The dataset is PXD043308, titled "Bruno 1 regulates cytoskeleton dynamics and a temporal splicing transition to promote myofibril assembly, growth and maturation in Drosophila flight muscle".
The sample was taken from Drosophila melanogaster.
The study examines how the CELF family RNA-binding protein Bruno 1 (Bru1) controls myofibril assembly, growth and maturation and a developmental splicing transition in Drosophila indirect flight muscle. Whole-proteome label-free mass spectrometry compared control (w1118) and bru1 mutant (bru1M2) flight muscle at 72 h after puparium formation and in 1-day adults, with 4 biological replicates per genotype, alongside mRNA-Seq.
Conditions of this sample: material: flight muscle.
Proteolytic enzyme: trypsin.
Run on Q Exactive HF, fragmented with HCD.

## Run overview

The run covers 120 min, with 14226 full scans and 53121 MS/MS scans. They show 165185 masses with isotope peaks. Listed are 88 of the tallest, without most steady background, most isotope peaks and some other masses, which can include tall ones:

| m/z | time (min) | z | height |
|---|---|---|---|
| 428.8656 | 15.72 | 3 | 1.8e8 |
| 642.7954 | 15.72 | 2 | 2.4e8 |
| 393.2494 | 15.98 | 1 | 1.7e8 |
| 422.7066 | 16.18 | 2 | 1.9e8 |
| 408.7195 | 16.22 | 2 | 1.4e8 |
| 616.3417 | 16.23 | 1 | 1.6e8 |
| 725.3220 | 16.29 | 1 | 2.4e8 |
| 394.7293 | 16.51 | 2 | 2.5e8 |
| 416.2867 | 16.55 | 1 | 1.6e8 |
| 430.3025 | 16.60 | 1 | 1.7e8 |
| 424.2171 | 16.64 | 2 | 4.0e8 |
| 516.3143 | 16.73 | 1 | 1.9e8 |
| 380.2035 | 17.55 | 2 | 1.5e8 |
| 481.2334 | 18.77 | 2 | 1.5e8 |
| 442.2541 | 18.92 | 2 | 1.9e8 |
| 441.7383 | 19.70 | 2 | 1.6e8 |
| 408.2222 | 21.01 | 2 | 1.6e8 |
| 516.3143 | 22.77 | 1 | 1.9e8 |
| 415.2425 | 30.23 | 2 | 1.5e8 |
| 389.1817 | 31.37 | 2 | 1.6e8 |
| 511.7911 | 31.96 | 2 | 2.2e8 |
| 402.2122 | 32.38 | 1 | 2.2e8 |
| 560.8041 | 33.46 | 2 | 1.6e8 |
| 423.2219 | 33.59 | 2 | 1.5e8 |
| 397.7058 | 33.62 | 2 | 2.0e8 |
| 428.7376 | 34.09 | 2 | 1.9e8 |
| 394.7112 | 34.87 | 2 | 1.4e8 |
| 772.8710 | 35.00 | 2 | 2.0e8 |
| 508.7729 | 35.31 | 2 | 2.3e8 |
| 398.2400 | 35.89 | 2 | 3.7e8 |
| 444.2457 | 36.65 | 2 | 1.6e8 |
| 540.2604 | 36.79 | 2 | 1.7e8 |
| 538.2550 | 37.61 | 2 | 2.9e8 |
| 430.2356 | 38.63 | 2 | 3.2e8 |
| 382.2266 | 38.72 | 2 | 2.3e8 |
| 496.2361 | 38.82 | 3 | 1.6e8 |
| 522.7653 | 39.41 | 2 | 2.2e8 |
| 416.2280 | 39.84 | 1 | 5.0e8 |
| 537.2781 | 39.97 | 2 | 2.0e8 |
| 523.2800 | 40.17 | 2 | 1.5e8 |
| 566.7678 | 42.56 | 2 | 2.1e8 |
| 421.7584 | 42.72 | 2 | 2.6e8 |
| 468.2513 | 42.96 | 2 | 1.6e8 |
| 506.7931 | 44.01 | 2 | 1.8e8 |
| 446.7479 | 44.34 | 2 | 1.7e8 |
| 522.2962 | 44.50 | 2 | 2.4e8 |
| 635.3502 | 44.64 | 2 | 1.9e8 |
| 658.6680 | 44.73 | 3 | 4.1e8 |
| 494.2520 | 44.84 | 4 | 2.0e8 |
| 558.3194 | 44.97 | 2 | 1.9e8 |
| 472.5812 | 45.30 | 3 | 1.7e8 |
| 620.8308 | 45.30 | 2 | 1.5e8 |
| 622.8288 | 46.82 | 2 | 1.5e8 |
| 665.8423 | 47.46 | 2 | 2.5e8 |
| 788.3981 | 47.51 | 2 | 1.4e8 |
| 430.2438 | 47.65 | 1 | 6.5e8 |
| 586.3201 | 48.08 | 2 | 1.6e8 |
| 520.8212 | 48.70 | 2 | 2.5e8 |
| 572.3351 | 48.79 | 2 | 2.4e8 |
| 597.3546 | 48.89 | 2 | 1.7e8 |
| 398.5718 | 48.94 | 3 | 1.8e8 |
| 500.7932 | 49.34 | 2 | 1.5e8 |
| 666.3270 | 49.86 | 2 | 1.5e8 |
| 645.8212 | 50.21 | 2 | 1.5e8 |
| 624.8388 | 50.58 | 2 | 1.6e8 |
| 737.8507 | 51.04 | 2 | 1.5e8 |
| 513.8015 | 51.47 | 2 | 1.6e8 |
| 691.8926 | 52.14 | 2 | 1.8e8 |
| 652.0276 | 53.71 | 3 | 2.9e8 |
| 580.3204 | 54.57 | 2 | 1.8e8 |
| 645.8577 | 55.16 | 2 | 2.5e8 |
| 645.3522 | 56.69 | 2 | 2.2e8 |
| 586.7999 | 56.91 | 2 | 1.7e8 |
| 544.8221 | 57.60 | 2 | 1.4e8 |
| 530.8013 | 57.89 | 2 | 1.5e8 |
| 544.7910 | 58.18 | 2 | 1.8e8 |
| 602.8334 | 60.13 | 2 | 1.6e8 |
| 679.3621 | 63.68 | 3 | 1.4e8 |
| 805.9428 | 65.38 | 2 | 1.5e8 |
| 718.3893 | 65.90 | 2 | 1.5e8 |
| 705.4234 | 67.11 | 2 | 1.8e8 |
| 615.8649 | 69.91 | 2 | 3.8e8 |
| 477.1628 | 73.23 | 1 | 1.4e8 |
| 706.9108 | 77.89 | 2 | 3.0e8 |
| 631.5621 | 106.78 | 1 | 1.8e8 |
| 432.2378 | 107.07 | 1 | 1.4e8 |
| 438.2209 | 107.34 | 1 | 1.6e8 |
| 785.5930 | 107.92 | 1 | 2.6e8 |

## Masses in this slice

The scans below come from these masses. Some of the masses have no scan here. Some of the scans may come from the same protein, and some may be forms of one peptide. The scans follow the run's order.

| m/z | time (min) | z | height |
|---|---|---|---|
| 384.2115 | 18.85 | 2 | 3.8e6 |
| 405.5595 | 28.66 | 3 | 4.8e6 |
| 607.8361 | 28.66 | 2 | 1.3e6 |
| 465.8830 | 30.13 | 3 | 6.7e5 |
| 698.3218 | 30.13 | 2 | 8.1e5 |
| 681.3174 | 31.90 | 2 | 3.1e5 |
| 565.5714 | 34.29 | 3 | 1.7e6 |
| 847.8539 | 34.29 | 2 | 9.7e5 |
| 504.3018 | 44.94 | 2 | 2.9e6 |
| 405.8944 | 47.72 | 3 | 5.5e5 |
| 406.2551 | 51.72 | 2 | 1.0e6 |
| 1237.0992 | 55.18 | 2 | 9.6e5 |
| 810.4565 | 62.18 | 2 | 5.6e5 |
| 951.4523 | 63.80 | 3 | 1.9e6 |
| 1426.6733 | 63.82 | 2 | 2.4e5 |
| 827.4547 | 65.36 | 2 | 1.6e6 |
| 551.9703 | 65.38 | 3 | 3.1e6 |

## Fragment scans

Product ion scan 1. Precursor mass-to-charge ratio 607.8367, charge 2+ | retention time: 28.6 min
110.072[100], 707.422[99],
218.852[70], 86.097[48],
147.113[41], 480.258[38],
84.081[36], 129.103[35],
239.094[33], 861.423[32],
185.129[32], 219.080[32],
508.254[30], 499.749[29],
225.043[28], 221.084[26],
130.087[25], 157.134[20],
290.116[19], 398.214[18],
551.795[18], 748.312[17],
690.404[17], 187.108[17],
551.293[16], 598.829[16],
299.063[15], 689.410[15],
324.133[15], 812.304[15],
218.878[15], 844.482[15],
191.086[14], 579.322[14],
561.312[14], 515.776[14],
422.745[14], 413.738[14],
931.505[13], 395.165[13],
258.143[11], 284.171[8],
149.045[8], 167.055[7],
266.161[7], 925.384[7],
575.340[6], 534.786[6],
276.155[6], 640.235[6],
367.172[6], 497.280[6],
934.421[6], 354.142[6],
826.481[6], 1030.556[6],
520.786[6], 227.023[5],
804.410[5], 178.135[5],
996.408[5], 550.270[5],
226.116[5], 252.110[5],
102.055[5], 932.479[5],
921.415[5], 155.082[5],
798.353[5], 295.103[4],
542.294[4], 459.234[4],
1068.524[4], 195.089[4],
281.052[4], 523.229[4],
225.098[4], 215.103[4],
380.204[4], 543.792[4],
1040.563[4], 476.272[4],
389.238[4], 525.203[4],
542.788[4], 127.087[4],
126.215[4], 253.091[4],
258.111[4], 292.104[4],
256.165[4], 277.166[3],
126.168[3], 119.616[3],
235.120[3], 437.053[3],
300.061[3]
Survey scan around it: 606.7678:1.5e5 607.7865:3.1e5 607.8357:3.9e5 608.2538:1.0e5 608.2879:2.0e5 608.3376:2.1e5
What each peak is: 147.113 -> y1+ +K; 284.171 -> y2+ +H; 398.214 -> y4+ +GG; 497.280 -> y5+ +V; 707.422 -> y7+ +PL; 844.482 -> y8+ +H; 422.745 -> y8++; 480.258 -> y9++ +D; 1030.556 -> y10+ +A; 515.776 -> y10++; 551.293 -> y11++ +A; 185.129 -> b2+ +IA; 256.165 -> b3+ +A; 508.254 -> b5+ +DH; 931.505 -> b10+; 534.786 -> b11++ +H; 129.103 -> y1-H2O+; 130.087 -> y1-NH3+; 266.161 -> y2-H2O+; 380.204 -> y4-H2O+; 690.404 -> y7-NH3+; 542.294 -> y11-H2O++; 542.788 -> y11-NH3++; 157.134 -> a2+; 598.829 -> p-H2O++; 195.089 -> internal-GH; 235.120 -> internal-HP; 252.110 -> internal-GGH; 258.111 -> internal-AAD; 324.133 -> internal-ADH; 395.165 -> internal-AADH; 561.312 -> internal-PLVGGH; 84.081 -> imm(K-NH3); 86.097 -> imm(L/I); 110.072 -> imm(H); 551.795 -> y11++ isotope
Match: IAADHPLVGGHK [0.99]
Source protein: Coronin (coro, A0A0B4KEJ7)

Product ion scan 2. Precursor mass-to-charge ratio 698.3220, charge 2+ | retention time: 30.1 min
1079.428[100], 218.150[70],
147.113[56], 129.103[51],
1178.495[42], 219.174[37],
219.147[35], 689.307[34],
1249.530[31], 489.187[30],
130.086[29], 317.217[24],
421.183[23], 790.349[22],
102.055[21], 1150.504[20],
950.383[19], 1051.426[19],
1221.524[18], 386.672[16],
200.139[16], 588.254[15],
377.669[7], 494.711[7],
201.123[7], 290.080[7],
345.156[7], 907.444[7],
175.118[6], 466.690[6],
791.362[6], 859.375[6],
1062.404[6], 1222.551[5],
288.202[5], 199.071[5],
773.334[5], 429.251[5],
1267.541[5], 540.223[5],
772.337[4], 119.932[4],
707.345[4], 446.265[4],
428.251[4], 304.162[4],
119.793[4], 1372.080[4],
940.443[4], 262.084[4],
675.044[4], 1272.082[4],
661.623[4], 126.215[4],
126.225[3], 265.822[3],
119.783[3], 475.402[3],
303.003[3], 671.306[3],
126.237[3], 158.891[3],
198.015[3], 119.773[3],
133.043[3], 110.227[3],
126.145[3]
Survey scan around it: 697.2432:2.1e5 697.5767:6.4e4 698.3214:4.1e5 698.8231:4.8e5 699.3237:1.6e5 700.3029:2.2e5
What each peak is: 147.113 -> y1+ +K; 218.150 -> y2+ +A; 317.217 -> y3+ +V; 446.265 -> y4+ +E; 707.345 -> y6+ +TC(+57.02); 907.444 -> y8+ +VT; 489.187 -> b4+; 588.254 -> b5+ +V; 689.307 -> b6+ +T; 345.156 -> b6++; 790.349 -> b7+ +T; 950.383 -> b8+ +C(+57.02); 1079.428 -> b9+ +E; 540.223 -> b9++; 1178.495 -> b10+ +V; 1249.530 -> b11+ +A; 129.103 -> y1-H2O+; 130.086 -> y1-NH3+; 200.139 -> y2-H2O+; 201.123 -> y2-NH3+; 428.251 -> y4-H2O+; 791.362 -> y7-NH3+; 1221.524 -> y11-H2O+; 671.306 -> b6-H2O+; 772.337 -> b7-H2O+; 773.334 -> b7-NH3+; 386.672 -> b7-H2O++; 466.690 -> b8-H2O++; 1062.404 -> b9-NH3+; 1051.426 -> a9+; 1150.504 -> a10+; 262.084 -> internal-TC(+57.02); 290.080 -> internal-C(+57.02)E; 102.055 -> imm(E); 133.043 -> imm(C(cam))
Match: RGC(+57.02)DVTTC(+57.02)EVAK [0.99]
Source protein: Coronin (coro, A0A0B4KEJ7)

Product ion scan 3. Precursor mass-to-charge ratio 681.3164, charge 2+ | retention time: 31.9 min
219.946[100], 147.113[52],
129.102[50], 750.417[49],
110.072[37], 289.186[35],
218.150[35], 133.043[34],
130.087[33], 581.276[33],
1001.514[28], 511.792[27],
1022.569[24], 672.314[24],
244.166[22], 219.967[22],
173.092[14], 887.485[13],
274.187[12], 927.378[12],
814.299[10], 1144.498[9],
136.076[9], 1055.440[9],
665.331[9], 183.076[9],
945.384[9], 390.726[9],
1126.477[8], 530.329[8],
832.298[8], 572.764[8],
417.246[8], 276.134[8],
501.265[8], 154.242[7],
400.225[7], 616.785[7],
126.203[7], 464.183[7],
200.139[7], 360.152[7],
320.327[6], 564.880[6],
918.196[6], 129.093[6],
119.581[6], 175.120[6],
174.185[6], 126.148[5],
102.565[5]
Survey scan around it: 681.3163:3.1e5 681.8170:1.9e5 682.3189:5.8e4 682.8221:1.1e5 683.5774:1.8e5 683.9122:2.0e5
What each peak is: 147.113 -> y1+ +K; 218.150 -> y2+ +A; 289.186 -> y3+ +A; 417.246 -> y4+ +Q; 530.329 -> y5+ +L; 750.417 -> y7+ +GY; 887.485 -> y8+ +H; 1001.514 -> y10+ +GG; 501.265 -> y10++; 581.276 -> y11++ +C(+57.02); 616.785 -> y12++ +A; 832.298 -> b8+; 945.384 -> b9+ +L; 1144.498 -> b11+ +QA; 129.102 -> y1-H2O+; 130.087 -> y1-NH3+; 200.139 -> y2-H2O+; 400.225 -> y4-NH3+; 572.764 -> y11-NH3++; 183.076 -> b2-H2O+; 814.299 -> b8-H2O+; 927.378 -> b9-H2O+; 1055.440 -> b10-H2O+; 1126.477 -> b11-H2O+; 173.092 -> a2+; 672.314 -> p-H2O++; 110.072 -> imm(H); 133.043 -> imm(C(cam)); 136.076 -> imm(Y)
Match: EAC(+57.02)GGHGYLQAAK [0.99]
Source protein: Acyl-coenzyme A oxidase (CG17544, Q95TH0)

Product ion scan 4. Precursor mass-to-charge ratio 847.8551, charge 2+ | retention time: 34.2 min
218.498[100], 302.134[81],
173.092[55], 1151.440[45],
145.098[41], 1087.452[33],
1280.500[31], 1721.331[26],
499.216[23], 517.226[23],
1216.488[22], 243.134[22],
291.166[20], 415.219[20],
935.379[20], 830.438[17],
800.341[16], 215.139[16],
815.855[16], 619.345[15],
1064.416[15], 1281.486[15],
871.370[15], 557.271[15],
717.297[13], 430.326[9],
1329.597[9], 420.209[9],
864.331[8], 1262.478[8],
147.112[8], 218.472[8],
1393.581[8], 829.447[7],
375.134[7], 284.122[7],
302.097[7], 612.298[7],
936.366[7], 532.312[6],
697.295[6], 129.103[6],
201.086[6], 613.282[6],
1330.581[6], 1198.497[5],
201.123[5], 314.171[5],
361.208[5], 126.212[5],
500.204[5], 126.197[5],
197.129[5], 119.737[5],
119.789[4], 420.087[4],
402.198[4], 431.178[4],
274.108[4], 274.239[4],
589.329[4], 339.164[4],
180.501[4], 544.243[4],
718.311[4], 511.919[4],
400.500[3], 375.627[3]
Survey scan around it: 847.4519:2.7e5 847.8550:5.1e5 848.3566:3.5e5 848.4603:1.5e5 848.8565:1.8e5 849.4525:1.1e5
What each peak is: 147.112 -> y1+ +K; 291.166 -> y3+ +GS; 420.209 -> y4+ +E; 557.271 -> y5+ +H; 717.297 -> y6+ +C(+57.02); 864.331 -> y7+ +M(+15.99); 935.379 -> y8+ +A; 1064.416 -> y9+ +E; 1151.440 -> y10+ +S; 1280.500 -> y11+ +E; 1393.581 -> y12+ +L; 697.295 -> y12++; 173.092 -> b2+ +TA; 302.134 -> b3+ +E; 415.219 -> b4+ +L; 129.103 -> y1-H2O+; 402.198 -> y4-H2O+; 800.341 -> y7-CH4SO+; 871.370 -> y8-CH4SO+; 1087.452 -> y10-CH4SO+; 1216.488 -> y11-CH4SO+; 1262.478 -> y11-H2O+; 284.122 -> b3-H2O+; 613.282 -> b6-H2O+; 145.098 -> a2+; 815.855 -> p-CH4SO++; 201.086 -> internal-AE; 215.139 -> internal-EL-CO; 243.134 -> internal-EL; 314.171 -> internal-AEL
Match: TAELESEAM(+15.99)C(+57.02)HEGSK [0.99]
Source protein: Coronin (coro, A0A0B4KEJ7)

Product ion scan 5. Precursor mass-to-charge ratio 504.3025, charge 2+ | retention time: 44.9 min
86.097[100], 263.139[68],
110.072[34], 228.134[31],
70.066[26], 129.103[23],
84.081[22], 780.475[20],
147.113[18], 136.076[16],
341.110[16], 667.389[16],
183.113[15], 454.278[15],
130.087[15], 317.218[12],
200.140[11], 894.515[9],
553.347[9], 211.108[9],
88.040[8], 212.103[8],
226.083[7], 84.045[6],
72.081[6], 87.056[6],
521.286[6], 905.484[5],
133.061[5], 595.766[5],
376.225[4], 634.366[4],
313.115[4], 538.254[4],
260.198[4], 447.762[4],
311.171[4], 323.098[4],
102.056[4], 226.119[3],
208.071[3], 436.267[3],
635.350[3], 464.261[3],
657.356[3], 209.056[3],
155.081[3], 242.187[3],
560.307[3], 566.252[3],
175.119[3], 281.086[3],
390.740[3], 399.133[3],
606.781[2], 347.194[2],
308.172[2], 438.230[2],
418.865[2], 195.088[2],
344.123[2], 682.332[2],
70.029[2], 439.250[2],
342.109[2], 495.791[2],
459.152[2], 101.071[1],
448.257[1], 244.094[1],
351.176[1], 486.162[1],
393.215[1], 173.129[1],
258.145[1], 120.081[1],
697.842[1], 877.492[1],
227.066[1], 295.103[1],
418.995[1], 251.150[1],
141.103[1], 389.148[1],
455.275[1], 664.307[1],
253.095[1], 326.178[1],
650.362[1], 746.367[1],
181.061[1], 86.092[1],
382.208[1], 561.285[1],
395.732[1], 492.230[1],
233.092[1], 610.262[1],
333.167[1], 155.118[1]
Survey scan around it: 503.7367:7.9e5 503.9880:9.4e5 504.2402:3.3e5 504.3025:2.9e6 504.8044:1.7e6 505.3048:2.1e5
What each peak is: 147.113 -> y1+ +K; 260.198 -> y2+ +L; 317.218 -> y3+ +G; 454.278 -> y4+ +H; 553.347 -> y5+ +V; 667.389 -> y6+ +N; 780.475 -> y7+ +L; 390.740 -> y7++; 894.515 -> y8+ +N; 447.762 -> y8++; 228.134 -> b2+ +LN; 129.103 -> y1-H2O+; 130.087 -> y1-NH3+; 242.187 -> y2-H2O+; 436.267 -> y4-H2O+; 650.362 -> y6-NH3+; 877.492 -> y8-NH3+; 439.250 -> y8-NH3++; 211.108 -> b2-NH3+; 200.140 -> a2+; 495.791 -> p-NH3++; 195.088 -> internal-HG; 308.172 -> internal-HGL; 351.176 -> internal-NVH; 464.261 -> internal-LNVH; 72.081 -> imm(V); 84.081 -> imm(K-NH3); 86.097 -> imm(L/I); 87.056 -> imm(N); 110.072 -> imm(H)
Match: LNLNVHGLK [0.99]
Source protein: Dehydrogenase/reductase 4 (Dhrs4, Q9VRJ4)

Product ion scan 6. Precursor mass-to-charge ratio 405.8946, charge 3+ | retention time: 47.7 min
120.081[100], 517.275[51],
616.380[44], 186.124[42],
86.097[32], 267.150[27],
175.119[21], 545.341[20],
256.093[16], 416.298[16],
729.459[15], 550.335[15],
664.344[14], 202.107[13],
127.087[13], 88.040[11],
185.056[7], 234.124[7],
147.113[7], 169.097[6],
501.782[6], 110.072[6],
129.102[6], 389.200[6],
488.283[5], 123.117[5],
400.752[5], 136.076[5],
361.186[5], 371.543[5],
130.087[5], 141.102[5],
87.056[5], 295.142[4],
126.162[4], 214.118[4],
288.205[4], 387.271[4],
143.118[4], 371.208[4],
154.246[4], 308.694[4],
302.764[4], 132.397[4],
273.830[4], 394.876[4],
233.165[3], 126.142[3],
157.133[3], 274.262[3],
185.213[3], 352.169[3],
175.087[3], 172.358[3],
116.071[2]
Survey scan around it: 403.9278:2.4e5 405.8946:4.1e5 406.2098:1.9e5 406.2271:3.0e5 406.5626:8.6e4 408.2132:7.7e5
What each peak is: 147.113 -> y1+ +K; 416.298 -> y3+ +LR; 545.341 -> y4+ +E; 616.380 -> y5+ +A; 308.694 -> y5++; 729.459 -> y6+ +L; 400.752 -> y7++ +A; 501.782 -> y9++ +DS; 214.118 -> b2+ +NV; 129.102 -> y1-H2O+; 130.087 -> y1-NH3+; 87.056 -> a1+; 186.124 -> a2+; 86.097 -> imm(L/I); 88.040 -> imm(D)
Match: NVDSALAELRK [0.99]
Source protein: Dehydrogenase/reductase 4 (Dhrs4, Q9VRJ4)

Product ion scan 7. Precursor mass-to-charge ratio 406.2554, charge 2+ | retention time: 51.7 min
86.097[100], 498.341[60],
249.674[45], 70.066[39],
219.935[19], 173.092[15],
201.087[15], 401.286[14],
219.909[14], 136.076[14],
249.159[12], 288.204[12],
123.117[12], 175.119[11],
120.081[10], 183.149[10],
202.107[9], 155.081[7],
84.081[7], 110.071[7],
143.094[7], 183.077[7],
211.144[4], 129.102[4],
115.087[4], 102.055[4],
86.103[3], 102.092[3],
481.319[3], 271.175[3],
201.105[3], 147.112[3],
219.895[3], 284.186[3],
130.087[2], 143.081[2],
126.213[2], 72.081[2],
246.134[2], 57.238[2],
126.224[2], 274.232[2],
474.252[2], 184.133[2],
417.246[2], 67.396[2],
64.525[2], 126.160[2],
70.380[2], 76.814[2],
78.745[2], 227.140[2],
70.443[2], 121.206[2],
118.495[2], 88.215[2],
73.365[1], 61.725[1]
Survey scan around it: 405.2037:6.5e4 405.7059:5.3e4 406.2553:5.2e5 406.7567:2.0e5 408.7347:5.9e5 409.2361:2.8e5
What each peak is: 175.119 -> y1+ +R; 288.204 -> y2+ +L; 401.286 -> y3+ +L; 498.341 -> y4+ +P; 249.674 -> y4++; 201.087 -> b2+ +EA; 271.175 -> y2-NH3+; 481.319 -> y4-NH3+; 183.077 -> b2-H2O+; 102.055 -> a1+; 173.092 -> a2+; 183.149 -> internal-LP-CO; 211.144 -> internal-LP; 70.066 -> imm(P); 86.097 -> imm(L/I)
Match: EALPLLR [0.98]
Source protein: Dehydrogenase/reductase 4 (Dhrs4, Q9VRJ4)

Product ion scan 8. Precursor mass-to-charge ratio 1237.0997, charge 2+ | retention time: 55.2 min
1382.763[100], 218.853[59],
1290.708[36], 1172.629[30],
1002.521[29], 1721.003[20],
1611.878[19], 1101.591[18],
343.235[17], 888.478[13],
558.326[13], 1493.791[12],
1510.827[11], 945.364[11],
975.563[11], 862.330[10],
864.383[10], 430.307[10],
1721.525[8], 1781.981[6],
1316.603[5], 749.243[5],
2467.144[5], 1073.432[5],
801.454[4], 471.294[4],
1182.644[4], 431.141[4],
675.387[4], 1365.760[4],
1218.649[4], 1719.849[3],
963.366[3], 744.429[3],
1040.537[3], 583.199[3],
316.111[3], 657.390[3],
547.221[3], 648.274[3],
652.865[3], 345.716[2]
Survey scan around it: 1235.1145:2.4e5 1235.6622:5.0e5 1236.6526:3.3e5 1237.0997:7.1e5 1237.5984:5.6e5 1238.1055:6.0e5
What each peak is: 343.235 -> y3+ +PVK; 471.294 -> y5+ +GA; 558.326 -> y6+ +S; 657.390 -> y7+ +V; 744.429 -> y8+ +S; 801.454 -> y9+ +G; 888.478 -> y10+ +S; 1002.521 -> y11+ +N; 1101.591 -> y12+ +V; 1172.629 -> y13+ +A; 1382.763 -> y15+ +PI; 1510.827 -> y16+ +Q; 1611.878 -> y17+ +T; 1781.981 -> y19+ +GL; 316.111 -> b3+ +DAE; 431.141 -> b4+ +D; 749.243 -> b7+ +C(+57.02)TG; 862.330 -> b8+ +L; 963.366 -> b9+ +T; 1365.760 -> y15-NH3+; 1493.791 -> y16-NH3+; 945.364 -> b9-H2O+; 1073.432 -> b10-H2O+
Match: DAEDC(+57.02)TGLTQPIAVNSGSVSGAPVK [0.99]
Source protein: GEO09647p1 (BcDNA:RH17411, Q7JRC0)

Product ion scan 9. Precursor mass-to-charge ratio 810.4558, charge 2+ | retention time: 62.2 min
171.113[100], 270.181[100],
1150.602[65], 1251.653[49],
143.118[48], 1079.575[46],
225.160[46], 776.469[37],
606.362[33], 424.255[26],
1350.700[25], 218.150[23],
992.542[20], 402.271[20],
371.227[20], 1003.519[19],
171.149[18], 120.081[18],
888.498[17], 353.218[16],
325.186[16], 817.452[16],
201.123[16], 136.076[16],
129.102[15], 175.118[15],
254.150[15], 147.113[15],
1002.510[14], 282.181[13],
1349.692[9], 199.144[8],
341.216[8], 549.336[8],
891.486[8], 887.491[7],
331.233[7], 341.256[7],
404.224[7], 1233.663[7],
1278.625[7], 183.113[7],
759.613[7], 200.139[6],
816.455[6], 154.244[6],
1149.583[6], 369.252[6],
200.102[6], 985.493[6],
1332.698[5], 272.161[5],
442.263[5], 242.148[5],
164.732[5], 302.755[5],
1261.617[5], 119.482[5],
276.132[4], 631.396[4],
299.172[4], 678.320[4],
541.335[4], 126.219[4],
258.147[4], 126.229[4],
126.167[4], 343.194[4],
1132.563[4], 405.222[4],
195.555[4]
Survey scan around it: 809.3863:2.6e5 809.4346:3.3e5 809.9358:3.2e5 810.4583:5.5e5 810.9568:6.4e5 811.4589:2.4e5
What each peak is: 147.113 -> y1+ +K; 218.150 -> y2+ +A; 331.233 -> y3+ +I; 402.271 -> y4+ +A; 549.336 -> y5+ +F; 606.362 -> y6+ +G; 776.469 -> y8+ +GI; 891.486 -> y9+ +D; 992.542 -> y10+ +T; 1079.575 -> y11+ +S; 1150.602 -> y12+ +A; 1251.653 -> y13+ +T; 1350.700 -> y14+ +V; 171.113 -> b2+ +VA; 270.181 -> b3+ +V; 369.252 -> b4+ +V; 541.335 -> b6+ +TA; 129.102 -> y1-H2O+; 200.139 -> y2-H2O+; 201.123 -> y2-NH3+; 1233.663 -> y13-H2O+; 1332.698 -> y14-H2O+; 143.118 -> a2+; 341.256 -> a4+; 171.149 -> internal-VV-CO; 199.144 -> internal-VV; 254.150 -> internal-VTA-H2O; 272.161 -> internal-VTA; 276.132 -> internal-GFA; 371.227 -> internal-AVVT; 120.081 -> imm(F)
Match: VAVVTASTDGIGFAIAK [0.99]
Source protein: Dehydrogenase/reductase 4 (Dhrs4, Q9VRJ4)

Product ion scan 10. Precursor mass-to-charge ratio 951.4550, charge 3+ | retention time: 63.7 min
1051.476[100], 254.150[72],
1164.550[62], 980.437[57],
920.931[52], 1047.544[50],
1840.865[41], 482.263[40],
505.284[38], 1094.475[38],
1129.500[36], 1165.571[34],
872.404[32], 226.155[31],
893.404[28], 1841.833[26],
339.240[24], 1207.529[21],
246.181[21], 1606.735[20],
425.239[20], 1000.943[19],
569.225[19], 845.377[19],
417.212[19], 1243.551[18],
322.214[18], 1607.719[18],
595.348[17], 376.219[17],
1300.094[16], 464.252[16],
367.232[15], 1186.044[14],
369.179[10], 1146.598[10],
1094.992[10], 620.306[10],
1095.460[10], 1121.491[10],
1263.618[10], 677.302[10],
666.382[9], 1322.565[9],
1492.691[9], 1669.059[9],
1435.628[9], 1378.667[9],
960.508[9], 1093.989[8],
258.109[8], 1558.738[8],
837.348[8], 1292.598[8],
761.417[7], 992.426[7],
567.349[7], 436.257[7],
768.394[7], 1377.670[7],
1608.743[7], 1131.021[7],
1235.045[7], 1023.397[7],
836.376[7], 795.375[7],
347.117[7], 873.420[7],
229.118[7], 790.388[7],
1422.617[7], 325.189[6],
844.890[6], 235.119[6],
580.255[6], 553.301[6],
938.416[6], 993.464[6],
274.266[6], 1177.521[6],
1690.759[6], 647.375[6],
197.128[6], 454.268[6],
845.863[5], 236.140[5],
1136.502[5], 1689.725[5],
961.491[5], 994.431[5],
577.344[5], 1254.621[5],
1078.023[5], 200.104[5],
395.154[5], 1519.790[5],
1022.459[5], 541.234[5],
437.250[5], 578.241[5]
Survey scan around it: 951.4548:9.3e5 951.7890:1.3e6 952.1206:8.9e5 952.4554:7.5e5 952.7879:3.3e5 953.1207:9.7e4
What each peak is: 246.181 -> y2+ +VK; 505.284 -> y4+ +C(+57.02)V; 620.306 -> y5+ +D; 836.376 -> y7+ +SE; 893.404 -> y8+ +G; 980.437 -> y9+ +S; 1051.476 -> y10+ +A; 1164.550 -> y11+ +I; 1263.618 -> y12+ +V; 1377.670 -> y13+ +N; 1492.691 -> y14+ +D; 1606.735 -> y15+ +N; 872.404 -> y16++ +H; 1840.865 -> y17+ +P; 920.931 -> y17++; 1000.943 -> y18++ +C(+57.02); 1093.989 -> y19++ +W; 1129.500 -> y20++ +A; 1186.044 -> y21++ +I; 1243.551 -> y22++ +D; 1300.094 -> y23++ +L; 254.150 -> b3+ +GPV; 367.232 -> b4+ +L; 482.263 -> b5+ +D; 595.348 -> b6+ +I; 666.382 -> b7+ +A; 795.375 -> b14++; 844.890 -> b15++ +V; 992.426 -> y18-NH3++; 1177.521 -> y21-NH3++; 1235.045 -> y22-NH3++; 236.140 -> b3-H2O+; 464.252 -> b5-H2O+; 577.344 -> b6-H2O+; 226.155 -> a3+; 339.240 -> a4+; 454.268 -> a5+; 567.349 -> a6+; 197.128 -> internal-PV; 229.118 -> internal-LD; 235.119 -> internal-PH; 347.117 -> internal-WC(+57.02); 425.239 -> internal-PVLD; 677.302 -> internal-PHNDNV; 1378.667 -> y13+ isotope
Match: GPVLDIAWC(+57.02)PHNDNVIASGSEDC(+57.02)VVK [0.99]
Source protein: Coronin (coro, A0A0B4KEJ7)

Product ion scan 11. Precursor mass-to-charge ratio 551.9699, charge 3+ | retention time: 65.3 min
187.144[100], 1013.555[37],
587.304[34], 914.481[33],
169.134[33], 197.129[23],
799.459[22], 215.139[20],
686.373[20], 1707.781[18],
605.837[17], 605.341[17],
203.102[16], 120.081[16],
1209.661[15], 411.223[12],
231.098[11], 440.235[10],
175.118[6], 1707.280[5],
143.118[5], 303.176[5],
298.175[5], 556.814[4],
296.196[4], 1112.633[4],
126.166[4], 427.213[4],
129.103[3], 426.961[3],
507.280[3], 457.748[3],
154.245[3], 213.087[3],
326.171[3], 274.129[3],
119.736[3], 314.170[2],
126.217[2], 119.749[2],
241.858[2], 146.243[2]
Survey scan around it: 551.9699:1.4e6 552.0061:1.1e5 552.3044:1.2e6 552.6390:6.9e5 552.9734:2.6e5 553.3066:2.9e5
What each peak is: 175.118 -> y1+ +R; 303.176 -> y2+ +Q; 440.235 -> y3+ +H; 587.304 -> y4+ +F; 686.373 -> y5+ +V; 799.459 -> y6+ +L; 914.481 -> y7+ +D; 457.748 -> y7++; 1013.555 -> y8+ +V; 507.280 -> y8++; 1112.633 -> y9+ +V; 556.814 -> y9++; 1209.661 -> y10+ +P; 605.341 -> y10++; 215.139 -> b2+ +TL; 197.129 -> b2-H2O+; 298.175 -> b3-H2O+; 427.213 -> b4-H2O+; 187.144 -> a2+; 203.102 -> internal-TE-CO; 213.087 -> internal-TE-H2O; 231.098 -> internal-TE; 296.196 -> internal-PVV; 314.170 -> internal-VVD; 326.171 -> internal-EPV; 411.223 -> internal-PVVD; 120.081 -> imm(F); 605.837 -> y10++ isotope
Match: TLTEPVVDLVFHQR [0.99]
Source protein: Coronin (coro, A0A0B4KEJ7)

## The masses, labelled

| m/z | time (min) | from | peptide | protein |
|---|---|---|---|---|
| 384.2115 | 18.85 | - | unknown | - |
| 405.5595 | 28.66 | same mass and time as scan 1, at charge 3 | IAADHPLVGGHK | coro |
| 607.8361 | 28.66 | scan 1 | IAADHPLVGGHK | coro |
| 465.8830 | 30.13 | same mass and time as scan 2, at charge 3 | RGC(+57.02)DVTTC(+57.02)EVAK | coro |
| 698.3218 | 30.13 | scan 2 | RGC(+57.02)DVTTC(+57.02)EVAK | coro |
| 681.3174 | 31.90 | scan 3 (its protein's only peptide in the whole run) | EAC(+57.02)GGHGYLQAAK | Acyl-coenzyme A oxidase (Q95TH0) (rests on one peptide) |
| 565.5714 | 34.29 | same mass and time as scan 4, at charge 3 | TAELESEAM(+15.99)C(+57.02)HEGSK | coro |
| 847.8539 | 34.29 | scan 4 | TAELESEAM(+15.99)C(+57.02)HEGSK | coro |
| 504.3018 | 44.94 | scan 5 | LNLNVHGLK | Dhrs4 |
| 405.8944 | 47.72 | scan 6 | NVDSALAELRK | Dhrs4 |
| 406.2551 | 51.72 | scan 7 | EALPLLR | Dhrs4 |
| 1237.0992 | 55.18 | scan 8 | DAEDC(+57.02)TGLTQPIAVNSGSVSGAPVK | GEO09647p1 (Q7JRC0) |
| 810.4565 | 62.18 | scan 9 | VAVVTASTDGIGFAIAK | Dhrs4 |
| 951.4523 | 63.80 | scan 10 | GPVLDIAWC(+57.02)PHNDNVIASGSEDC(+57.02)VVK | coro |
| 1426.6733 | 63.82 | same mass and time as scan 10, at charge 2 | GPVLDIAWC(+57.02)PHNDNVIASGSEDC(+57.02)VVK | coro |
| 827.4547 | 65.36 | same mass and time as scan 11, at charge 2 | TLTEPVVDLVFHQR | coro |
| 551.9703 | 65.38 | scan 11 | TLTEPVVDLVFHQR | coro |

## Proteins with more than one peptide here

- Scans 1, 2, 4, 10 and 11: 5 peptides of Coronin (coro, A0A0B4KEJ7). These scans cover residues 70-107, 119-132, 205-219 and 322-333 of its 535 residues.
- Scans 5, 6, 7 and 9: 4 peptides of Dehydrogenase/reductase 4 (Dhrs4, Q9VRJ4). These scans cover residues 73-89, 107-126 and 190-196 of its 317 residues.